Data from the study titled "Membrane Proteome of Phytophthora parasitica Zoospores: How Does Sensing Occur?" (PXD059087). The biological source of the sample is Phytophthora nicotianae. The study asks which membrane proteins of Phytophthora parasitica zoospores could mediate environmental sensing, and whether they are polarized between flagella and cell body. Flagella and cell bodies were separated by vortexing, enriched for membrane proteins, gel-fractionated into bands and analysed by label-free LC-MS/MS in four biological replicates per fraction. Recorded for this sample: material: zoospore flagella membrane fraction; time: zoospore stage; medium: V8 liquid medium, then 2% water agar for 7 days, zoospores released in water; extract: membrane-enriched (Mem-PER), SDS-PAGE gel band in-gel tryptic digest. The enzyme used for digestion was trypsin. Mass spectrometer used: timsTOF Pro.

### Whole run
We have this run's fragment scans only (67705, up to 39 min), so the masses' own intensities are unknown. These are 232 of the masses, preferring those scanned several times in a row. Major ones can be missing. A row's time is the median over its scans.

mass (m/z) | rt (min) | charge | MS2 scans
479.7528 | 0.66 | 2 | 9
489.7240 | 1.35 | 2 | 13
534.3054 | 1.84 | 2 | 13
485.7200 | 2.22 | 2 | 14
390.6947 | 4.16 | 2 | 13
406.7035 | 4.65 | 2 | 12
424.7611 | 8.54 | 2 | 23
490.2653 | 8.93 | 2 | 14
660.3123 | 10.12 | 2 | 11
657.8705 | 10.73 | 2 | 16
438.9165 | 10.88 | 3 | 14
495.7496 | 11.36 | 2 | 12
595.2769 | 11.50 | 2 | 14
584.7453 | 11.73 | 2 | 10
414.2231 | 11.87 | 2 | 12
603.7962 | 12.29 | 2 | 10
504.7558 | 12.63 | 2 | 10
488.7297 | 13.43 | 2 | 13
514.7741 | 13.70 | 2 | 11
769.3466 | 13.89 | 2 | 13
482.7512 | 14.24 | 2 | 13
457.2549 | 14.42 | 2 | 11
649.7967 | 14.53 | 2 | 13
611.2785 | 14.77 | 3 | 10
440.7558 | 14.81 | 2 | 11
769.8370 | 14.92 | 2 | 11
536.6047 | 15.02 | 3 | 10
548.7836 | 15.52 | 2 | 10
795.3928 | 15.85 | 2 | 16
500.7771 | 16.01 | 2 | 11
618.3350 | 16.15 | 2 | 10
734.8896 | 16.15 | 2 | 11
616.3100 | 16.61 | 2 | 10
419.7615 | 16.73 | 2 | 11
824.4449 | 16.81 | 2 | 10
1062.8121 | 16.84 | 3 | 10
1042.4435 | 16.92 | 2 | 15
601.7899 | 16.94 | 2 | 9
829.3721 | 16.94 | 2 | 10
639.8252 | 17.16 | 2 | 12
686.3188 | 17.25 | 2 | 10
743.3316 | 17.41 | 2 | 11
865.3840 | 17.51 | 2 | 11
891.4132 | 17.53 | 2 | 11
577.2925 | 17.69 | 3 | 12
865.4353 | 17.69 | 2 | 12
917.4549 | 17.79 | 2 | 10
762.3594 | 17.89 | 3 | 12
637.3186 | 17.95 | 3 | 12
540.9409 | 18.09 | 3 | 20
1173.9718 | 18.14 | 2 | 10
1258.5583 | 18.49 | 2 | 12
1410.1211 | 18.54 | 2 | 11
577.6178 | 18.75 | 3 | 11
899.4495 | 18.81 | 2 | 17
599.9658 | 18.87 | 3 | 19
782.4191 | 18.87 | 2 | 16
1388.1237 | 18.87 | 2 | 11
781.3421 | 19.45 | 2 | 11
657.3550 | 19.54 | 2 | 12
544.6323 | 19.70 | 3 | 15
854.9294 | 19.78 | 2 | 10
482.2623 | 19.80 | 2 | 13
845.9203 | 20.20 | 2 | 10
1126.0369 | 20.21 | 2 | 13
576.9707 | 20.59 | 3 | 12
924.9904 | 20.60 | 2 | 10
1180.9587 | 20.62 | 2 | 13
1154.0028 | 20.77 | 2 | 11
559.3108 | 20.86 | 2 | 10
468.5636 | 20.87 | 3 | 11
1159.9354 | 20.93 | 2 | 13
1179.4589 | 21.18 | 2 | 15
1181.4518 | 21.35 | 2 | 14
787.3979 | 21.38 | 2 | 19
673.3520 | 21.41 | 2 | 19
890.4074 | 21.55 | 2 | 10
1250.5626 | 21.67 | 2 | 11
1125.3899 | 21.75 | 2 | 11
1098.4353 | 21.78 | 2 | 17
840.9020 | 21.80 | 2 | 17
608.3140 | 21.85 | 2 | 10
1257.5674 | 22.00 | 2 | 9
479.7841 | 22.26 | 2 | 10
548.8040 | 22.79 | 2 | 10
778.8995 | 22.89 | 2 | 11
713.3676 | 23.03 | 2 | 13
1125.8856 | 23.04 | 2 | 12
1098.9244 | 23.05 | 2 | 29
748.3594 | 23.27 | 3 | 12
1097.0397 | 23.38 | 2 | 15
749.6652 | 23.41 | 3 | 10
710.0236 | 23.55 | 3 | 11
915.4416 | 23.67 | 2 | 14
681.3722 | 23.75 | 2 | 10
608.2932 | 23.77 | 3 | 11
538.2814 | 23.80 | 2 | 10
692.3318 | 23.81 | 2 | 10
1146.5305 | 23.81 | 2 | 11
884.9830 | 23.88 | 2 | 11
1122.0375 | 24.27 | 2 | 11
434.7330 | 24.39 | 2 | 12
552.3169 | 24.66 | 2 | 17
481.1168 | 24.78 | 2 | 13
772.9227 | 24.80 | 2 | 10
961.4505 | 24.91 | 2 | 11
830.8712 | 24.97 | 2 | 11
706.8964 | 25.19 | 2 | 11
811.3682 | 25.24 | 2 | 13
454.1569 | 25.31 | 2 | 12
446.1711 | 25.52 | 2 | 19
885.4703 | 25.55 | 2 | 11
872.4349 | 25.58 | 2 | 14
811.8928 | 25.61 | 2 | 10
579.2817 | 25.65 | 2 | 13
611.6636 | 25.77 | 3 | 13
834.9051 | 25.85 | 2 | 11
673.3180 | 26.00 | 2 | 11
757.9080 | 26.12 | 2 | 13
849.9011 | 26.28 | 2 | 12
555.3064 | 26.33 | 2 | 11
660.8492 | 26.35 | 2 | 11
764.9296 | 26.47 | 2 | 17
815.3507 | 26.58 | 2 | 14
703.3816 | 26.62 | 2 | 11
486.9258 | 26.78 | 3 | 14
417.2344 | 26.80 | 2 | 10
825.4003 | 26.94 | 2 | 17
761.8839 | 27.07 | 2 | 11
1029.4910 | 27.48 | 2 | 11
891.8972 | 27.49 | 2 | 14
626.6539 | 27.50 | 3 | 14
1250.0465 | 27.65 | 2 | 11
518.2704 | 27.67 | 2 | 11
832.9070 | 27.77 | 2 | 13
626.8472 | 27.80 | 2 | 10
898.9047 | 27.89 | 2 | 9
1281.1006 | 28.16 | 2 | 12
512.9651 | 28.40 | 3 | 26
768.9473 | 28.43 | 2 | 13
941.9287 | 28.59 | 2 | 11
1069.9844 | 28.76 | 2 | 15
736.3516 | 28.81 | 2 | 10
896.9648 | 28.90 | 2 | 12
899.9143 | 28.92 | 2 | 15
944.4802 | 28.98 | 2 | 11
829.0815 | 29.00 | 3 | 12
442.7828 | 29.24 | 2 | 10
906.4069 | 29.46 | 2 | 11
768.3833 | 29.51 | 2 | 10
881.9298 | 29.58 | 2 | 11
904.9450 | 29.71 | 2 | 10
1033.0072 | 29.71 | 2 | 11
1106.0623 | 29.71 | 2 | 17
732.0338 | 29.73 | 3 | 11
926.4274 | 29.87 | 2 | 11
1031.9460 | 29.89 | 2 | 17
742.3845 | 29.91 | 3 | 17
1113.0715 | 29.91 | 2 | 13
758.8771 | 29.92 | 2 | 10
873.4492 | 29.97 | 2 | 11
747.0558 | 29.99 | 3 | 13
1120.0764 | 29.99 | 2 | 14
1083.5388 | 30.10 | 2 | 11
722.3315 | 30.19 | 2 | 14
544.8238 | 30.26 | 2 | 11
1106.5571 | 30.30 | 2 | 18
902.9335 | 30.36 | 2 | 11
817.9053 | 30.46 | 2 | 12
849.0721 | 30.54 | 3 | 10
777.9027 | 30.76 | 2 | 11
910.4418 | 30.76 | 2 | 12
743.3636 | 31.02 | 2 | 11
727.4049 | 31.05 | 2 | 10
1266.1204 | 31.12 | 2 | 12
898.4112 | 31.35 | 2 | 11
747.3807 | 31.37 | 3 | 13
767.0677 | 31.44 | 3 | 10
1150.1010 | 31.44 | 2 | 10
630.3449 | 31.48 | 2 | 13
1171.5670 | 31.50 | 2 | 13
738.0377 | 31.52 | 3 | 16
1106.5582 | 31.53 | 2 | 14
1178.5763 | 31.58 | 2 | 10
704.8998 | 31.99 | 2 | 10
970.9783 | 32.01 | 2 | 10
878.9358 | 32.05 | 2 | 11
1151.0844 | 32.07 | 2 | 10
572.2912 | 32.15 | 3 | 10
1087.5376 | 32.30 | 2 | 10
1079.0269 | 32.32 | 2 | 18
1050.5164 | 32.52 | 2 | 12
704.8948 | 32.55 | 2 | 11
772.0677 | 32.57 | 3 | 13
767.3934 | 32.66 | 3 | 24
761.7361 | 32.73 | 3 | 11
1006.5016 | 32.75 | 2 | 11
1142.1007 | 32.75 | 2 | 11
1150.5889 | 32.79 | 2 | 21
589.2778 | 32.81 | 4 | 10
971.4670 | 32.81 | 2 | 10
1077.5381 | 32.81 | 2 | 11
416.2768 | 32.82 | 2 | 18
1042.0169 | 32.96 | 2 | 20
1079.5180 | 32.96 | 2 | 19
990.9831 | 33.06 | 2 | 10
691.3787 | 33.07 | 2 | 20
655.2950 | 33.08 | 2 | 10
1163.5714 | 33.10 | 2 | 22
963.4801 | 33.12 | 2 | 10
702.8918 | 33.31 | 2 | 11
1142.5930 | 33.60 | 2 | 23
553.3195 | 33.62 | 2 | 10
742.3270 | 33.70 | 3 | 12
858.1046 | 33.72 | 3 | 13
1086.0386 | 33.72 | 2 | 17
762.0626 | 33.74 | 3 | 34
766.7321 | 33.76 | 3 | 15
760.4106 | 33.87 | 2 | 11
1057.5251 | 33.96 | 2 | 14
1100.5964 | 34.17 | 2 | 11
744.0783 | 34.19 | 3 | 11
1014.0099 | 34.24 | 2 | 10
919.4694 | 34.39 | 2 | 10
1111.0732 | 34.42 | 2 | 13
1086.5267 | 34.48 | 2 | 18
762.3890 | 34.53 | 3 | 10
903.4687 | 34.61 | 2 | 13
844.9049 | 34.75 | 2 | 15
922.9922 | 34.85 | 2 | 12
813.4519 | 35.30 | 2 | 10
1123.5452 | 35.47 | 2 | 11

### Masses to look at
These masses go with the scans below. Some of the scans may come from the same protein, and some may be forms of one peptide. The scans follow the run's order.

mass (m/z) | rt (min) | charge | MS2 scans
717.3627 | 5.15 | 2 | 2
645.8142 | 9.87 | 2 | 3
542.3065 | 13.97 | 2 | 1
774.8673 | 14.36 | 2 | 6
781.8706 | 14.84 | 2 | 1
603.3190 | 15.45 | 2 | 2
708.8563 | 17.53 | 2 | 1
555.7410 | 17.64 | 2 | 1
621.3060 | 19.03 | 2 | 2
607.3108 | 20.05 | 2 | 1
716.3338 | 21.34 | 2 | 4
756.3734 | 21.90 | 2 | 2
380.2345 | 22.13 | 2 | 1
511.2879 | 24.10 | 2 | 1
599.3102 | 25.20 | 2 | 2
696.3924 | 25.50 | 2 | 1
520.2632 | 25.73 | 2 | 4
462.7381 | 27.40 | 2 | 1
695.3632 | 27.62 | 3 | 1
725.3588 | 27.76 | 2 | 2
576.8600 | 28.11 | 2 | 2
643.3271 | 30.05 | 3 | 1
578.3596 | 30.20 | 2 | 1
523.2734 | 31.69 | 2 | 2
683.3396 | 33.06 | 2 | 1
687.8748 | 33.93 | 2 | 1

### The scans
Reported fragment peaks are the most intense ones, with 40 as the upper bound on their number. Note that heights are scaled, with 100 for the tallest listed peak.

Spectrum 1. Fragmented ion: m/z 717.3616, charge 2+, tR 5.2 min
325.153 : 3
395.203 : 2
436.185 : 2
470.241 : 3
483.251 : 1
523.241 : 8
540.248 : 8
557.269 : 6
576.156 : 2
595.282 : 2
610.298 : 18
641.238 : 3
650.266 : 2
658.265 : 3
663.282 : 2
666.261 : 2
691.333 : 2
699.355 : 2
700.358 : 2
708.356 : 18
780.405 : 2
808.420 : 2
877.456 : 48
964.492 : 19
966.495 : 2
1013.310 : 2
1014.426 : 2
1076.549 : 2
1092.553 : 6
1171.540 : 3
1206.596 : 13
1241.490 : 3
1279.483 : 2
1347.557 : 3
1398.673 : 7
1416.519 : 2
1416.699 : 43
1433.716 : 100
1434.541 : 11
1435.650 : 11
First choice: QVNQSPAVSQGYR
Conf.: near certain, 99%
Alternative assignments: none
Protein: Fibronectin type-III domain-containing protein (AM587_10008529, A0A0W8CKY2)
Fragment matches:
1433.716,p
877.456,y8
964.492,y9
610.298,y5
708.356,p-H2O 2+
1206.596,y11
540.248,b5-NH3
1092.553,y10
557.269,b5
325.153,b3-NH3
470.241,b4
595.282,y11-NH3 2+
395.203,y3
780.405,y7
436.185,int. SQGY

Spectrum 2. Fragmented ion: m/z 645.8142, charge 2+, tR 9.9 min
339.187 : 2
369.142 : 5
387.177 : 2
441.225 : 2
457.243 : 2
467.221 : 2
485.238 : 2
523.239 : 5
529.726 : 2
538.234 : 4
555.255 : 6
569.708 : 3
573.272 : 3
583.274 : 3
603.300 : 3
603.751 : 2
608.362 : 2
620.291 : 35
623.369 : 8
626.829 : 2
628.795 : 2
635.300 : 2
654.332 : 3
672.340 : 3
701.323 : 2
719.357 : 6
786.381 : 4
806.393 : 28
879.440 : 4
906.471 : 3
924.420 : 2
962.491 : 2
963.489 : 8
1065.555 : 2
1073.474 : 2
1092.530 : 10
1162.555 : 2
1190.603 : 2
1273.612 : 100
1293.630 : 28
First choice: QAEGVSVPSSDSK
Conf.: near certain, 99%
Alternative assignments: none
Protein: Fibronectin type-III domain-containing protein (AM587_10008529, A0A0W8CKY2)
Fragment matches:
620.291,y6
806.393,y8
719.357,y7
369.142,b4-NH3
523.239,y5
573.272,y12-NH3 2+
457.243,a5
962.491,y10
485.238,b5
1162.555,y12

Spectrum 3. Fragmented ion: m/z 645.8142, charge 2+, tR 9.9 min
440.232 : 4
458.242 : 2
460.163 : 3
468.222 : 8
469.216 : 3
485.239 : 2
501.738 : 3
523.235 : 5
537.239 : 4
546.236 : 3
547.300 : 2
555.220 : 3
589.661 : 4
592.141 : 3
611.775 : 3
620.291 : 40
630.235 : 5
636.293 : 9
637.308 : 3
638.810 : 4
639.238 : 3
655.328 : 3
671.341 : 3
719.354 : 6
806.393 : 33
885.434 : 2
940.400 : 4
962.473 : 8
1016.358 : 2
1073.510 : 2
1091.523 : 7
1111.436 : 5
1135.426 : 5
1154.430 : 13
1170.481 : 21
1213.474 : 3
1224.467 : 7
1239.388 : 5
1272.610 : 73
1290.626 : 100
Same precursor as scan 2 and at about the same time. Recurring here: that scan's b5, y5, y6, y7, y8 and y10.
First choice: QAEGVSVPSSDSK
Conf.: near certain, 99%
Alternative assignments: none
Protein: Fibronectin type-III domain-containing protein (AM587_10008529, A0A0W8CKY2)
Fragment matches:
1290.626,p
620.291,y6
806.393,y8
962.473,y10
1091.523,y11
719.354,y7
523.235,y5
637.308,p-NH3 2+
671.341,b7
485.239,b5
1073.510,y11-H2O

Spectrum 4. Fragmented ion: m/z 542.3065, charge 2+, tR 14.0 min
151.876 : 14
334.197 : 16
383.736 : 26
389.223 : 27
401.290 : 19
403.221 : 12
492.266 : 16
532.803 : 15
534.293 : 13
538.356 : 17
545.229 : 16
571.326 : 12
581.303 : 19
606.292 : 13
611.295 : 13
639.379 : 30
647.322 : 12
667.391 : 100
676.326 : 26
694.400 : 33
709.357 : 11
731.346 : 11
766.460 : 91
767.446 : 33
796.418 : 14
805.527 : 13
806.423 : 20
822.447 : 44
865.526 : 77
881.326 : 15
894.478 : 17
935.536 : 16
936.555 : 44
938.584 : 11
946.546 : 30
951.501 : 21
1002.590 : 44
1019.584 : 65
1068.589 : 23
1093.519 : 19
First choice: M(ox)AVVEHLIR
Conf.: near certain, 99%
Alternative assignments: none
Protein: ESCRT-II complex subunit VPS25 (L914_01707, W2JSH0)
Fragment matches:
667.391,y5
766.460,y6
865.526,y7
936.555,y8
383.736,y6 2+
401.290,y3
538.356,y4
334.197,y5 2+
796.418,b7
Probable second peptide in the scan: FLQIHPEAK/2 at m/z 541.80, with b3 389.223, y5 581.303, y7 822.447, y8 935.536

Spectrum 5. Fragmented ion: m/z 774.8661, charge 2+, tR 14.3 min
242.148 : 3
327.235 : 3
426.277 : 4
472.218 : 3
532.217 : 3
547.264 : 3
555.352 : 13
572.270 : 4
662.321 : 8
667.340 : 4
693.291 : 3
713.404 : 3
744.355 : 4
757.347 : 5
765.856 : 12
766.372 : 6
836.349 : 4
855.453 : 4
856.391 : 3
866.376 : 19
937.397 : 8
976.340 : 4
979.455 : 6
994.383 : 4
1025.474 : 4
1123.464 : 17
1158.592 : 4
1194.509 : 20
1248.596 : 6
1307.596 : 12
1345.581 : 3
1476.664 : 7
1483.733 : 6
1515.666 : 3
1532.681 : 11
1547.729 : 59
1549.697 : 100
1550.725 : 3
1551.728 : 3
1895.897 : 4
First choice: AAVIAGETC(cam)EEDGVK
Conf.: very likely, 90%
Alternative assignments: none
Protein: ESCRT-II complex subunit VPS25 (L914_01707, W2JSH0)
Fragment matches:
1194.509,y11
1123.464,y10
765.856,p-H2O 2+
1307.596,y12
937.397,y8
836.349,y7
426.277,b5
547.264,y5
242.148,b3

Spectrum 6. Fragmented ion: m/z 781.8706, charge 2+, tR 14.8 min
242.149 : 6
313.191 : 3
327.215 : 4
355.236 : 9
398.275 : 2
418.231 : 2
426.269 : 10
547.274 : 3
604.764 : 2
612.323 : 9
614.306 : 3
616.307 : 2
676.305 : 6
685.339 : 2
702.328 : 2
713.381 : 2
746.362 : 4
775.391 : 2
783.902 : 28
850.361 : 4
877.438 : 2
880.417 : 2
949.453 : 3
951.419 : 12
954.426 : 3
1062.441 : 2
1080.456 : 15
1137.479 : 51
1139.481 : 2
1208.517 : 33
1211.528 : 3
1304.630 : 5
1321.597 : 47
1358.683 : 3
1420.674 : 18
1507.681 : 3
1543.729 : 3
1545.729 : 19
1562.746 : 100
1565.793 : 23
Against scan 5, the neutral mass is about 14.01 Da heavier. Recurring here: that scan's b3, b5 and y5. Shifted by that mass: that scan's y7 to 850.361, y8 to 951.419, y10 to 1137.479, y11 to 1208.517, y12 to 1321.597.
First choice: AAVIAGETC(pam)EEDGVK
Conf.: very likely, 90%
Alternative assignments: none
Protein: ESCRT-II complex subunit VPS25 (L914_01707, W2JSH0)
Fragment matches:
1562.746,p
1137.479,y10
1321.597,y12
1208.517,y11
1420.674,y13
1080.456,y9
951.419,y8
426.269,b5
612.323,b7
355.236,b4
676.305,y6
242.149,b3
850.361,y7
746.362,y14 2+
547.274,y5
713.381,b8
398.275,a5
702.328,y13-NH3 2+
604.764,y11 2+
418.231,y4
1062.441,y9-H2O

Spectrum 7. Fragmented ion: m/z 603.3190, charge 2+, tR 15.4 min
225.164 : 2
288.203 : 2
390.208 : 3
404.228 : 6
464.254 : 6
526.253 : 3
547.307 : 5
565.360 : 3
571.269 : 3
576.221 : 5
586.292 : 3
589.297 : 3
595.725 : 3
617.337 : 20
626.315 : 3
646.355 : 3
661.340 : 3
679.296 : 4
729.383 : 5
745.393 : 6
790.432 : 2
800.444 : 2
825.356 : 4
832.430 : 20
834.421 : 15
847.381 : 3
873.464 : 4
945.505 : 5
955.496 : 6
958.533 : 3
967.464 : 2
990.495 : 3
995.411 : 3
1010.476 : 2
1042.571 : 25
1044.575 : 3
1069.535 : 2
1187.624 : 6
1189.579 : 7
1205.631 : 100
First choice: YPLSQAAAAASR
Conf.: near certain, 99%
Alternative assignments: none
Protein: Manganese-dependent ADP-ribose/CDP-alcohol diphosphatase (AM588_10006760, A0A0W8DMM1)
Fragment matches:
1205.631,p
1042.571,y11
832.430,y9
617.337,y7
404.228,y4
745.393,y8
464.254,y10-H2O 2+
945.505,y10
589.297,b5

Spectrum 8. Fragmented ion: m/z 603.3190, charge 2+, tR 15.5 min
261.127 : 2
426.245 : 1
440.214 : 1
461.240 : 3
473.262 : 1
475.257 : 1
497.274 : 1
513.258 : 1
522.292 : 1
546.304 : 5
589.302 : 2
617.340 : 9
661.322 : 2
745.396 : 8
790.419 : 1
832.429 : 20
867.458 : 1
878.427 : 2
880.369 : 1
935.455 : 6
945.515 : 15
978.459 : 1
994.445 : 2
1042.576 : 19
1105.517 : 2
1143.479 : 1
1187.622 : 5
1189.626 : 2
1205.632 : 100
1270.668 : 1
Same precursor as scan 7 and at about the same time. Shared peaks include that scan's b5, y7, y8, y9, y10 and y11.
First choice: YPLSQAAAAASR
Conf.: near certain, 99%
Alternative assignments: none
Protein: Manganese-dependent ADP-ribose/CDP-alcohol diphosphatase (AM588_10006760, A0A0W8DMM1)
Fragment matches:
1205.632,p
832.429,y9
1042.576,y11
945.515,y10
617.340,y7
745.396,y8
546.304,y6
461.240,b4
589.302,b5
261.127,b2
497.274,int. PLSQA
475.257,y5
473.262,y10 2+

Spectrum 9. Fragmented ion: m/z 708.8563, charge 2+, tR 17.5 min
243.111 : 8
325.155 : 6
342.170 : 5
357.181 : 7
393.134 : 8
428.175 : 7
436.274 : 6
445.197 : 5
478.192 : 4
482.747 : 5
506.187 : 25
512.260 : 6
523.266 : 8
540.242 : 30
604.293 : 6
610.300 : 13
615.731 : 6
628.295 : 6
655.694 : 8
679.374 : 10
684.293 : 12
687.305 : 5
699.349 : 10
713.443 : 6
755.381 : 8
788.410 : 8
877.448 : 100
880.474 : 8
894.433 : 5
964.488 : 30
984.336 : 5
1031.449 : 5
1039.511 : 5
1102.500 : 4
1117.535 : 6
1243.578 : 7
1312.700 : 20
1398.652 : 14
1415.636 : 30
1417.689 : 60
Relative to scan 1, the neutral mass is about 17.01 Da lighter. Recurring here: that scan's y5, y8 and y9.
First choice: (pyro)-QVNQSPAVSQGYR
Conf.: very likely, 90%
Alternative assignments: none
Protein: Fibronectin type-III domain-containing protein (AM587_10008529, A0A0W8CKY2)
Fragment matches:
877.448,y8
964.488,y9
540.242,b5
610.300,y5
523.266,y4
325.155,b3
482.747,y9 2+
894.433,b9

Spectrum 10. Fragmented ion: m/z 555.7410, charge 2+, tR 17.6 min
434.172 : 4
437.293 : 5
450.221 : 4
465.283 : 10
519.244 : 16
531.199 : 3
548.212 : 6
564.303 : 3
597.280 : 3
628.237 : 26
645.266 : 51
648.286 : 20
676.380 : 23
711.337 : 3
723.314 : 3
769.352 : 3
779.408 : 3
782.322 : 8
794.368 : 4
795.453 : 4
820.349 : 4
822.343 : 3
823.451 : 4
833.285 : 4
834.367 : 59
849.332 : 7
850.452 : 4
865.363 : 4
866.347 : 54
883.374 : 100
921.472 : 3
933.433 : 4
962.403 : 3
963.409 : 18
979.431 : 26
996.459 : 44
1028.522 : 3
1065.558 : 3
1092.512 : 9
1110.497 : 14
First choice: FEWEGDAEK
Conf.: near certain, 99%
Alternative assignments: none
Protein: Fibronectin type-III domain-containing protein (AM587_10008529, A0A0W8CKY2)
Fragment matches:
834.367,y7
648.286,y6
963.409,y8
519.244,y5

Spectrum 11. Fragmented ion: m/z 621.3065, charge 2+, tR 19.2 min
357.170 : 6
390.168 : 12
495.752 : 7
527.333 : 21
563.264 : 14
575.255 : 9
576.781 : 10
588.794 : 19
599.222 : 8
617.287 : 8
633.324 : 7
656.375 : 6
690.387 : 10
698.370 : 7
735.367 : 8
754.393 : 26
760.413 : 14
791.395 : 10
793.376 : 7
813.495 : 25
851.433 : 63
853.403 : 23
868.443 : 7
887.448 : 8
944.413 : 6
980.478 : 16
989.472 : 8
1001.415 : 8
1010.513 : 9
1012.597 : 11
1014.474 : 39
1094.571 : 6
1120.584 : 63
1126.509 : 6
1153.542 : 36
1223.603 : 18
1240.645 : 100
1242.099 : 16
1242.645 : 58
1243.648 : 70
First choice: VQEMGPYVYR
Conf.: toss-up, 50%
Alternative assignments: another sequence or form (toss-up, 50%)
Protein: Uncharacterized protein (L915_19264, W2FSU3), if the peptide is right
Fragment matches:
1014.474,y8
754.393,y6
563.264,y9-NH3 2+
357.170,b3

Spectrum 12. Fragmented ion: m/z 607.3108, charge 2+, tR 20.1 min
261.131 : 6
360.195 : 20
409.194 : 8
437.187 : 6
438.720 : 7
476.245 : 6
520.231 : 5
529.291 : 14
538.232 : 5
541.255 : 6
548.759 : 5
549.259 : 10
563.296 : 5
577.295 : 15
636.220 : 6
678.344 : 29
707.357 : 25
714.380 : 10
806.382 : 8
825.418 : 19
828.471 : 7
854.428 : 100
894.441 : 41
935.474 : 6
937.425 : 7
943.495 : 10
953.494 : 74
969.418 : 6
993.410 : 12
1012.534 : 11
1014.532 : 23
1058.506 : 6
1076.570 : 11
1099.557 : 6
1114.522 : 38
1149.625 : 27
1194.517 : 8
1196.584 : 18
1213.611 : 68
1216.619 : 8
First choice: M(ox)LVFTEATGTK
Conf.: very likely, 90%
Alternative assignments: none
Protein: Fibronectin type-III domain-containing protein (AM587_10008529, A0A0W8CKY2)
Fragment matches:
854.428,y8
953.494,y9
1213.611,p
707.357,y7
360.195,b3

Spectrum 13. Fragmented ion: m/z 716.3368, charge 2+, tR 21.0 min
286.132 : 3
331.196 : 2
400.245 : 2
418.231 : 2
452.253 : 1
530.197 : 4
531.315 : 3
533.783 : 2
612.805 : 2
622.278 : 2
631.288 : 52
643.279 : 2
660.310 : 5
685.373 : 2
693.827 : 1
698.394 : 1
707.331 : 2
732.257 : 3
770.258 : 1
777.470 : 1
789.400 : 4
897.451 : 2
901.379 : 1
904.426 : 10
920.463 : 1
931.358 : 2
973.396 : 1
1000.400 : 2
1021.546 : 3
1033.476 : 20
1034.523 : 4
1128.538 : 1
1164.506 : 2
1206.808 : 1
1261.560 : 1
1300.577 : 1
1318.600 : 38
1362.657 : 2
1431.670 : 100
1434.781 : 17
First choice: IGPMEDEELSSPK
Conf.: near certain, 99%
Alternative assignments: none
Protein: EF-hand domain-containing protein (L914_20168, W2M7V1)
Fragment matches:
1431.670,p
631.288,y11 2+
1318.600,y12
1033.476,y9
904.426,y8
789.400,y7
531.315,y5
418.231,y4
1164.506,y10
622.278,y11-H2O 2+
707.331,p-H2O 2+
331.196,y3
643.279,b6
1300.577,y12-H2O
1261.560,y11

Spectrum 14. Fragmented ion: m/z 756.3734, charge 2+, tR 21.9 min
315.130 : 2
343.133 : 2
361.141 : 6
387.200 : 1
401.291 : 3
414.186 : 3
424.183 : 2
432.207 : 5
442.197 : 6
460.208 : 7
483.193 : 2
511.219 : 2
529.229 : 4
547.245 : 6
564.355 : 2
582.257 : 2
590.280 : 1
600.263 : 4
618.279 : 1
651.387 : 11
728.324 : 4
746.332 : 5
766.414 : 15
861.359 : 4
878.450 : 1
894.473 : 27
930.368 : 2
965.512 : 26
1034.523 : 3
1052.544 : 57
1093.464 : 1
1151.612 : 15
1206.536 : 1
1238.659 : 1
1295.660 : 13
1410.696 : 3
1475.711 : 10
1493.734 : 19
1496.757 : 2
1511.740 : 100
First choice: TDGSVSAQDSYLIR
Conf.: near certain, 99%
Alternative assignments: none
Protein: Manganese-dependent ADP-ribose/CDP-alcohol diphosphatase (AM588_10006760, A0A0W8DMM1)
Fragment matches:
1511.740,p
1052.544,y9
894.473,y7
965.512,y8
766.414,y6
1151.612,y10
1295.660,y12
651.387,y5
460.208,b5
442.197,b5-H2O
547.245,b6
361.141,b4
746.332,b8
728.324,b8-H2O
861.359,b9
529.229,b6-H2O
600.263,b7-H2O
401.291,y3
1034.523,y9-H2O
1410.696,y13
564.355,y4
315.130,int. AQD
1238.659,y11
1093.464,b11-H2O
1206.536,b12-H2O
590.280,a7
618.279,b7

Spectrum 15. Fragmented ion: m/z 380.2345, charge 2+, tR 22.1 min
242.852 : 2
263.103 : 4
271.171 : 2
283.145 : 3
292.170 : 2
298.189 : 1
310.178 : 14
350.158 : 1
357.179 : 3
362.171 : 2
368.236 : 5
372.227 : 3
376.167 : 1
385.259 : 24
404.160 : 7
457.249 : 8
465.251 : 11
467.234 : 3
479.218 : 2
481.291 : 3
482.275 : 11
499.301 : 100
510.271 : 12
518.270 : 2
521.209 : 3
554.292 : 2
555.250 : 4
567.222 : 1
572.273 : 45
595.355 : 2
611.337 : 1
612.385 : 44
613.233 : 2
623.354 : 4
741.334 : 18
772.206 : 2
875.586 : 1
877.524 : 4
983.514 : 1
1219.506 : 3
First choice: unidentified

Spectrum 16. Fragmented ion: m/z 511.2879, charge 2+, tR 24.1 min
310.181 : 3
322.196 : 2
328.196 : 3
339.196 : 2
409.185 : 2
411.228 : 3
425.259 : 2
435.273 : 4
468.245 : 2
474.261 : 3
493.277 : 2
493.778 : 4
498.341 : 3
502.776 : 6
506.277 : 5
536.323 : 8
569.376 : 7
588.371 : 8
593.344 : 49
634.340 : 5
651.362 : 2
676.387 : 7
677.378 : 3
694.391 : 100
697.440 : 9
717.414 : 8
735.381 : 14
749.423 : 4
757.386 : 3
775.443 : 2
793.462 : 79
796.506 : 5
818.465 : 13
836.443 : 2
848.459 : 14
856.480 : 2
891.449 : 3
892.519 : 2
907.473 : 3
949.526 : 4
First choice: EVVTGTIFR
Conf.: near certain, 99%
Alternative assignments: none
Protein: Manganese-dependent ADP-ribose/CDP-alcohol diphosphatase (AM588_10006760, A0A0W8DMM1)
Fragment matches:
694.391,y6
793.462,y7
593.344,y5
536.323,y4
676.387,y6-H2O
502.776,p-NH3 2+
435.273,y3
310.181,b3-H2O
411.228,b4-H2O
775.443,y7-H2O
468.245,b5-H2O

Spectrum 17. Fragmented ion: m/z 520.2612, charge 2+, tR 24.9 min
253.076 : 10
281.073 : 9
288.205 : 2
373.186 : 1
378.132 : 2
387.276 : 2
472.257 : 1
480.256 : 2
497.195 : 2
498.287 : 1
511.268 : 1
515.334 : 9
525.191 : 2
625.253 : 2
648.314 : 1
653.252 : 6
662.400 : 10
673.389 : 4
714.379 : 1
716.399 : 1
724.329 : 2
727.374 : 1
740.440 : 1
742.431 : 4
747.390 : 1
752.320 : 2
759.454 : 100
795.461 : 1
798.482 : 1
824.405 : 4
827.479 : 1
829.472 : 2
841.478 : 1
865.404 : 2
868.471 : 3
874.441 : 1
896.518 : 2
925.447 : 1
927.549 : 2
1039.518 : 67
First choice: C(pyrocam)HPFQVLR
Conf.: very likely, 90%
Alternative assignments: none
Protein: 60S ribosomal protein L10 (L914_19320, W2K750)
Fragment matches:
759.454,y6
1039.518,p
253.076,a2
662.400,y5
281.073,b2
515.334,y4
653.252,b5
742.431,y6-NH3
752.320,b6
387.276,y3
497.195,a4
288.205,y2
896.518,y7
525.191,b4
724.329,a6
865.404,b7
625.253,a5
373.186,int. PFQ
472.257,int. PFQV

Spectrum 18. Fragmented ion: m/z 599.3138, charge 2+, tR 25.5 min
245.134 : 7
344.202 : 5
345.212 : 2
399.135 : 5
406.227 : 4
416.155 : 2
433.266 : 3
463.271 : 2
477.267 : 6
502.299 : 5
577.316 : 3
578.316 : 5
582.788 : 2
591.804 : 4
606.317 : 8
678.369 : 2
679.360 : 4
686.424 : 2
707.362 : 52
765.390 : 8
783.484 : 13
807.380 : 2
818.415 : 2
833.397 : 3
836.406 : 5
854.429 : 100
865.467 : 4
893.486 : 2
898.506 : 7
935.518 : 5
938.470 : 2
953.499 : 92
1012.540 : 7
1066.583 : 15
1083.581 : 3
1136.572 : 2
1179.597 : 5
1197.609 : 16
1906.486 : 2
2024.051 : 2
Relative to scan 12, this peptide measures about 15.99 Da lighter. Shared peaks include that scan's y7, y8 and y9. Moved by the same mass: scan 12's b3 to 344.202.
First choice: MLVFTEATGTK
Conf.: near certain, 99%
Alternative assignments: none
Protein: Fibronectin type-III domain-containing protein (AM587_10008529, A0A0W8CKY2)
Fragment matches:
854.429,y8
953.499,y9
707.362,y7
1066.583,y10
606.317,y6
245.134,b2
477.267,y5
344.202,b3
406.227,y4

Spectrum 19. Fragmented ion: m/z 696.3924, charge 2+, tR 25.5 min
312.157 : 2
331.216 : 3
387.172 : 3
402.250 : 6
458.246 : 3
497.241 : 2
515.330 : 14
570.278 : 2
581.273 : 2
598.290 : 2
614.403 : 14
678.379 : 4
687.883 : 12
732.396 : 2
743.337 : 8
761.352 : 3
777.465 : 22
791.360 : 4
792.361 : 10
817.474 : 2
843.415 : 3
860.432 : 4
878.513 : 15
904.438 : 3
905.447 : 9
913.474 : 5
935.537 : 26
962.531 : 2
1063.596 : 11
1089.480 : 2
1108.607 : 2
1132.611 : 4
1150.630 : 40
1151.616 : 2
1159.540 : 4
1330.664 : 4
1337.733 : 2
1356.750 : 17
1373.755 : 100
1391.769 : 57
First choice: QLSQGTYVLAVGR
Conf.: near certain, 99%
Alternative assignments: none
Protein: Manganese-dependent ADP-ribose/CDP-alcohol diphosphatase (AM588_10006760, A0A0W8DMM1)
Fragment matches:
1391.769,p
1150.630,y11
935.537,y9
777.465,y7
878.513,y8
515.330,y5
614.403,y6
687.883,p-NH3 2+
1063.596,y10
402.250,y4
1132.611,y11-H2O
761.352,b7-NH3
598.290,b6-NH3
497.241,b5-NH3
312.157,b3-NH3

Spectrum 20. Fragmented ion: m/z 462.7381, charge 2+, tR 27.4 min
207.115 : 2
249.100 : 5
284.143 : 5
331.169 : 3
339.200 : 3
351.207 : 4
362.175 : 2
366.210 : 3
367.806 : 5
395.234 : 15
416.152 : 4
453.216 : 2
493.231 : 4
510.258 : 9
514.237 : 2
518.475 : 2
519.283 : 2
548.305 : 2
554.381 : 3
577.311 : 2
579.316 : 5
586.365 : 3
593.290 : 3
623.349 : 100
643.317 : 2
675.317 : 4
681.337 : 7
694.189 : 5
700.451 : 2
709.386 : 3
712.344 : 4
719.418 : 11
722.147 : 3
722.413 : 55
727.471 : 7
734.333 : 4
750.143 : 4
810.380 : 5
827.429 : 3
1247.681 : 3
First choice: DSVLDTFK
Conf.: near certain, 99%
Alternative assignments: none
Protein: Uncharacterized protein (L915_19264, W2FSU3)
Fragment matches:
623.349,y5
722.413,y6
395.234,y3
510.258,y4
493.231,y4-NH3

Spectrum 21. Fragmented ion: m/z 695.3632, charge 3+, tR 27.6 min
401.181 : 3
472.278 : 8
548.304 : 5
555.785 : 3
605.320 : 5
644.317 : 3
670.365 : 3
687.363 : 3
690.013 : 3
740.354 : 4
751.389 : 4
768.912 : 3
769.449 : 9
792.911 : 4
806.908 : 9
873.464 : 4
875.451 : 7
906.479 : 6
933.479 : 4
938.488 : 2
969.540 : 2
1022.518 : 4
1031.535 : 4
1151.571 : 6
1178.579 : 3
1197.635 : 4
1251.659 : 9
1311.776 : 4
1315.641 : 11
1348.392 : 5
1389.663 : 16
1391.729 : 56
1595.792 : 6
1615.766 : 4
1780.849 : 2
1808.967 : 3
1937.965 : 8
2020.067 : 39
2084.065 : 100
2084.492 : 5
First choice: RFPFPTEVGM(ox)HPSIPVEK
Conf.: very likely, 90%
Alternative assignments: none
Protein: Fibronectin type-III domain-containing protein (AM587_10008529, A0A0W8CKY2)
Fragment matches:
2084.065,p
1315.641,b11
769.449,y7
806.908,b14 2+
472.278,y4
1937.965,b17
875.451,b7
1595.792,b14-NH3
605.320,y11 2+
548.304,b4
1031.535,b9
555.785,y10 2+
1178.579,b10

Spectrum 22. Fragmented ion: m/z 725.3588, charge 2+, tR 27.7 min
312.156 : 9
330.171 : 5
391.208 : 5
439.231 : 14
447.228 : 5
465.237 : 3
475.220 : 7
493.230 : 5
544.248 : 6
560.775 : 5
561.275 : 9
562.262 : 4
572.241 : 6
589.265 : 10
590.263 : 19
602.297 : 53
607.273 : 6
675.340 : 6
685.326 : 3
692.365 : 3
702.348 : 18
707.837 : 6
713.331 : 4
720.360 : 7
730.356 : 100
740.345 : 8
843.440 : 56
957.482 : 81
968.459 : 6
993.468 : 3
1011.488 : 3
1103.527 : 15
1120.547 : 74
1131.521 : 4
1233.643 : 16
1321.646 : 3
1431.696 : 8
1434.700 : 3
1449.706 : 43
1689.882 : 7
First choice: ESIYNIQYYTR
Conf.: near certain, 99%
Alternative assignments: none
Protein: Fibronectin type-III domain-containing protein (AM587_10008529, A0A0W8CKY2)
Fragment matches:
730.356,y5
957.482,y7
1120.547,y8
843.440,y6
602.297,y4
1449.706,p
702.348,b6-H2O
1233.643,y9
1103.527,y8-NH3
439.231,y3
589.265,b5-H2O
312.156,b3-H2O
475.220,b4-H2O
720.360,b6
607.273,b5
330.171,b3
493.230,b4
560.775,y8 2+
713.331,y5-NH3
465.237,a4
993.468,b8-H2O
692.365,a6
1011.488,b8

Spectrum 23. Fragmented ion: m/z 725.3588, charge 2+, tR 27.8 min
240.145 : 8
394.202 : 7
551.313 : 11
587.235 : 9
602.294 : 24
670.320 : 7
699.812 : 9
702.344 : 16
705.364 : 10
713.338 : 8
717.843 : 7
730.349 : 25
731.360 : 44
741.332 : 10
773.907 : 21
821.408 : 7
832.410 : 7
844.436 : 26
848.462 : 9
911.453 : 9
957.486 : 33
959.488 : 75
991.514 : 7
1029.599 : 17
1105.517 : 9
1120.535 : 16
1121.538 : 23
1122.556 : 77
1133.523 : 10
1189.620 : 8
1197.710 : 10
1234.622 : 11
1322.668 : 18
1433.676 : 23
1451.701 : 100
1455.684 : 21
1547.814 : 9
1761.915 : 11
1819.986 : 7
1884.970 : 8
The same precursor as scan 22 and at about the same time. Recurring here: scan 22's y4, y5, y7 and y8.
First choice: ESIYNIQYYTR
Conf.: very likely, 90%
Alternative assignments: none
Protein: Fibronectin type-III domain-containing protein (AM587_10008529, A0A0W8CKY2)
Fragment matches:
957.486,y7
730.349,y5
602.294,y4
702.344,b6-H2O
1120.535,y8
713.338,y5-NH3

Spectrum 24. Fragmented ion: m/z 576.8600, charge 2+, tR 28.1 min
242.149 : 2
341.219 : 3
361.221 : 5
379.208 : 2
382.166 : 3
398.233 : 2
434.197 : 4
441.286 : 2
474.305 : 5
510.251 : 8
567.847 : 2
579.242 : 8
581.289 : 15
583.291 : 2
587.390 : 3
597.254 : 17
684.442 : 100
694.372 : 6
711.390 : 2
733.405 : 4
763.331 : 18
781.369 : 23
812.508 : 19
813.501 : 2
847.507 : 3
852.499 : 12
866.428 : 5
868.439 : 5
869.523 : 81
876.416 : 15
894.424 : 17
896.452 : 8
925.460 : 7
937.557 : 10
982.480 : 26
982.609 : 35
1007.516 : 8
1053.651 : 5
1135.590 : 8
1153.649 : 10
First choice: VAIGQPIISVR
Conf.: near certain, 99%
Alternative assignments: none
Protein: 60S ribosomal protein L10 (L914_19320, W2K750)
Fragment matches:
684.442,y6
869.523,y8
982.609,y9
812.508,y7
852.499,y8-NH3
1053.651,y10
361.221,y3
474.305,y4
341.219,b4
587.390,y5
242.149,int. AIG

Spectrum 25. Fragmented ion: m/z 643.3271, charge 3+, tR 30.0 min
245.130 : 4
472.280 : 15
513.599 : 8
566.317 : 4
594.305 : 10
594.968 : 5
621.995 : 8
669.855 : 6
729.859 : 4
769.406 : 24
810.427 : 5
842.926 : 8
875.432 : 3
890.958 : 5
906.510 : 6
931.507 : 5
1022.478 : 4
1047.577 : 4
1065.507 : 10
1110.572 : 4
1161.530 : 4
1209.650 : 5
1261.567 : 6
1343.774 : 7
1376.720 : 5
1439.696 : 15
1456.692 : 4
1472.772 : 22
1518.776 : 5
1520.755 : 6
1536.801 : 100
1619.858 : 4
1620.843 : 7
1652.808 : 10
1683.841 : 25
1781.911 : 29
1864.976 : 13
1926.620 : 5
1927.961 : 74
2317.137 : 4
Against scan 21, this peptide measures about 156.11 Da lighter. Shared peaks include that scan's y4. Shifted by that mass: that scan's b9 to 875.432 (b8 here), b10 to 1022.478 (b9 here).
First choice: FPFPTEVGM(ox)HPSIPVEK
Conf.: near certain, 99%
Alternative assignments: none
Protein: Fibronectin type-III domain-containing protein (AM587_10008529, A0A0W8CKY2)
Fragment matches:
1536.801,y14
1683.841,y15
472.280,y4
1439.696,y13
1652.808,b15
594.305,y16 3+
621.995,p-CH4SO 3+
906.510,y8
669.855,y12 2+
890.958,y16 2+
1209.650,y11
1518.776,y14-H2O
1456.692,b13
245.130,b2
1619.858,y15-CH4SO
1022.478,b9
1110.572,y10
875.432,b8

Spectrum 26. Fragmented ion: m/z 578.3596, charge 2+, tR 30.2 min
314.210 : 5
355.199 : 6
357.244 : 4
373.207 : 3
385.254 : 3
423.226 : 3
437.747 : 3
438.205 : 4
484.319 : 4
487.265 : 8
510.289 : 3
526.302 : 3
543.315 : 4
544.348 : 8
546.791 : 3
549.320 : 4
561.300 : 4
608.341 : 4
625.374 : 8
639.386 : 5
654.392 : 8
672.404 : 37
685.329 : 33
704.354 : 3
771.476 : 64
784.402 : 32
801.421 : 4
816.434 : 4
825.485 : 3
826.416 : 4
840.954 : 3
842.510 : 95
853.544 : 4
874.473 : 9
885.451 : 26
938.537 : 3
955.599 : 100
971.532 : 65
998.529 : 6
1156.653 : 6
First choice: SILAVQNLVAK
Conf.: near certain, 99%
Alternative assignments: none
Protein: EF-hand domain-containing protein (L914_20168, W2M7V1)
Fragment matches:
955.599,y9
842.510,y8
771.476,y7
672.404,y6
544.348,y5
314.210,b3
484.319,b5
825.485,y8-NH3

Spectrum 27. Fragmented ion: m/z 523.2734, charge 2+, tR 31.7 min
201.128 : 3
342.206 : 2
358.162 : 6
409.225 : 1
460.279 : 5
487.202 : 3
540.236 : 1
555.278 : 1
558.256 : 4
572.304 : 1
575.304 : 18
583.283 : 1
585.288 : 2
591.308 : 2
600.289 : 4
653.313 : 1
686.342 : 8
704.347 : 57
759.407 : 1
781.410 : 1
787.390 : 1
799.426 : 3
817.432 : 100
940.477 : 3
First choice: DILEDLEAK
Conf.: near certain, 99%
Alternative assignments: none
Protein: Fibronectin type-III domain-containing protein (AM587_10008529, A0A0W8CKY2)
Fragment matches:
817.432,y7
704.347,y6
575.304,y5
686.342,y6-H2O
358.162,int. LED
460.279,y4
799.426,y7-H2O
487.202,int. EDLE
342.206,b3
409.225,y7 2+

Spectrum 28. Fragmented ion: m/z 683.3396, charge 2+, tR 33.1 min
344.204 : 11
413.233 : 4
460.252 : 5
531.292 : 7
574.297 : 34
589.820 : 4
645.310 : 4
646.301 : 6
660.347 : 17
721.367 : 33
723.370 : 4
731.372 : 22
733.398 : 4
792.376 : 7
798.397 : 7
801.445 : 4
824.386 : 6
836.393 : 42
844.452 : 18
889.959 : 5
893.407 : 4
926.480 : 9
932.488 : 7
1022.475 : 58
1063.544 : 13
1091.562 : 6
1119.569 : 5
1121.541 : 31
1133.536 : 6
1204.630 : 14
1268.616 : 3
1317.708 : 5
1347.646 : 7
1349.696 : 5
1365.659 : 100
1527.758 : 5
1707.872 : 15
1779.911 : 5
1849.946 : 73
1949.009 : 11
First choice: PFVWDFPSQSR
Conf.: near certain, 99%
Alternative assignments: none
Protein: Fibronectin type-III domain-containing protein (AM587_10008529, A0A0W8CKY2)
Fragment matches:
1365.659,p
1022.475,y8
836.393,y7
574.297,y5
721.367,y6
1121.541,y9
792.376,b6
645.310,b5
1268.616,y10

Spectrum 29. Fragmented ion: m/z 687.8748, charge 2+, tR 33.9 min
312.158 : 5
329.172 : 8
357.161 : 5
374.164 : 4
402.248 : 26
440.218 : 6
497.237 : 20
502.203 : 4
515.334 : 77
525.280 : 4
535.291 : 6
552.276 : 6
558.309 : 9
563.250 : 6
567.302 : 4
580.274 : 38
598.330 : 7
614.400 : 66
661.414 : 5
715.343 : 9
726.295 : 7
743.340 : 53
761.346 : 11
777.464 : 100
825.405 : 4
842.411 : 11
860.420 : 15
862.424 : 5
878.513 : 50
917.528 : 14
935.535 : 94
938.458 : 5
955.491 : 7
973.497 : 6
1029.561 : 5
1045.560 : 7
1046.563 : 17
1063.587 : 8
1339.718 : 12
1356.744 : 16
Against scan 19, this peptide measures about 17.04 Da lighter. Shared peaks include that scan's y4, y5, y6, y7, y8, y9 and y10.
First choice: (pyro)-QLSQGTYVLAVGR
Conf.: near certain, 99%
Alternative assignments: none
Protein: Manganese-dependent ADP-ribose/CDP-alcohol diphosphatase (AM588_10006760, A0A0W8DMM1)
Fragment matches:
777.464,y7
935.535,y9
515.334,y5
614.400,y6
743.340,b7-H2O
878.513,y8
580.274,b6-H2O
402.248,y4
497.237,b5
1046.563,y10-NH3
860.420,b8
917.528,y9-H2O
761.346,b7
842.411,b8-H2O
1063.587,y10
955.491,b9-H2O
973.497,b9
440.218,b4
312.158,b3
567.302,y11-NH3 2+

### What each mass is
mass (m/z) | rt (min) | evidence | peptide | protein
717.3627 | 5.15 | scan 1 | QVNQSPAVSQGYR | Fibronectin type-III domain-containing protein (A0A0W8CKY2)
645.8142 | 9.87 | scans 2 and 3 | QAEGVSVPSSDSK | Fibronectin type-III domain-containing protein (A0A0W8CKY2)
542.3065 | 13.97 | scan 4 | M(ox)AVVEHLIR | ESCRT-II complex subunit VPS25 (W2JSH0)
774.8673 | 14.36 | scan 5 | AAVIAGETC(cam)EEDGVK | ESCRT-II complex subunit VPS25 (W2JSH0)
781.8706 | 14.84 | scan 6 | AAVIAGETC(pam)EEDGVK | ESCRT-II complex subunit VPS25 (W2JSH0)
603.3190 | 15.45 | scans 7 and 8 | YPLSQAAAAASR | Manganese-dependent ADP-ribose/CDP-alcohol diphosphatase (A0A0W8DMM1)
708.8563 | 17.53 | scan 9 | (pyro)-QVNQSPAVSQGYR | Fibronectin type-III domain-containing protein (A0A0W8CKY2)
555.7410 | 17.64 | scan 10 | FEWEGDAEK | Fibronectin type-III domain-containing protein (A0A0W8CKY2)
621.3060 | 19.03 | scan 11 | VQEMGPYVYR (only a guess) | Uncharacterized protein (W2FSU3), if the peptide is right
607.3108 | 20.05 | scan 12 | M(ox)LVFTEATGTK | Fibronectin type-III domain-containing protein (A0A0W8CKY2)
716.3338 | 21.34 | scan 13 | IGPMEDEELSSPK | EF-hand domain-containing protein (W2M7V1)
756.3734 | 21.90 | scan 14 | TDGSVSAQDSYLIR | Manganese-dependent ADP-ribose/CDP-alcohol diphosphatase (A0A0W8DMM1)
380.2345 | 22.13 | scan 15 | unlabelled | -
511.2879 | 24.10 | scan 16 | EVVTGTIFR | Manganese-dependent ADP-ribose/CDP-alcohol diphosphatase (A0A0W8DMM1)
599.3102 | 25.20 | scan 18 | MLVFTEATGTK | Fibronectin type-III domain-containing protein (A0A0W8CKY2)
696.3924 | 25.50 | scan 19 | QLSQGTYVLAVGR | Manganese-dependent ADP-ribose/CDP-alcohol diphosphatase (A0A0W8DMM1)
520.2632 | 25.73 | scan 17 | C(pyrocam)HPFQVLR | 60S ribosomal protein L10 (W2K750)
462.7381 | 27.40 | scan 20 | DSVLDTFK | Uncharacterized protein (W2FSU3)
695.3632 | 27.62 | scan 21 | RFPFPTEVGM(ox)HPSIPVEK | Fibronectin type-III domain-containing protein (A0A0W8CKY2)
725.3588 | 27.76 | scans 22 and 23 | ESIYNIQYYTR | Fibronectin type-III domain-containing protein (A0A0W8CKY2)
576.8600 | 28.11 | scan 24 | VAIGQPIISVR | 60S ribosomal protein L10 (W2K750)
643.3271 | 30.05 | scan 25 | FPFPTEVGM(ox)HPSIPVEK | Fibronectin type-III domain-containing protein (A0A0W8CKY2)
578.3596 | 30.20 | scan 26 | SILAVQNLVAK | EF-hand domain-containing protein (W2M7V1)
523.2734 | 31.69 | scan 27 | DILEDLEAK | Fibronectin type-III domain-containing protein (A0A0W8CKY2)
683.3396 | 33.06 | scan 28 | PFVWDFPSQSR | Fibronectin type-III domain-containing protein (A0A0W8CKY2)
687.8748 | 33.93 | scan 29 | (pyro)-QLSQGTYVLAVGR | Manganese-dependent ADP-ribose/CDP-alcohol diphosphatase (A0A0W8DMM1)

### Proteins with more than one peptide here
- Scans 1, 2, 3, 9, 10, 12, 18, 21, 22, 23, 25, 27 and 28: 9 peptides of Fibronectin type-III domain-containing protein (AM587_10008529, A0A0W8CKY2). These scans cover residues 30-53, 60-83, 87-104, 158-175 and 184-194 of its 581 residues.
- Scans 4, 5 and 6: 2 peptides of ESCRT-II complex subunit VPS25 (L914_01707, W2JSH0). These scans cover residues 71-79 and 158-172 of its 177 residues.
- Scans 7, 8, 14, 16, 19 and 29: 4 peptides of Manganese-dependent ADP-ribose/CDP-alcohol diphosphatase (AM588_10006760, A0A0W8DMM1). These scans cover residues 33-41 and 126-164 of its 247 residues.
- Scans 13 and 26: 2 peptides of EF-hand domain-containing protein (L914_20168, W2M7V1). These scans cover residues 37-47 and 112-124 of its 333 residues.
- Scans 17 and 24: 2 peptides of 60S ribosomal protein L10 (L914_19320, W2K750). These scans cover residues 91-98 and 129-139 of its 208 residues.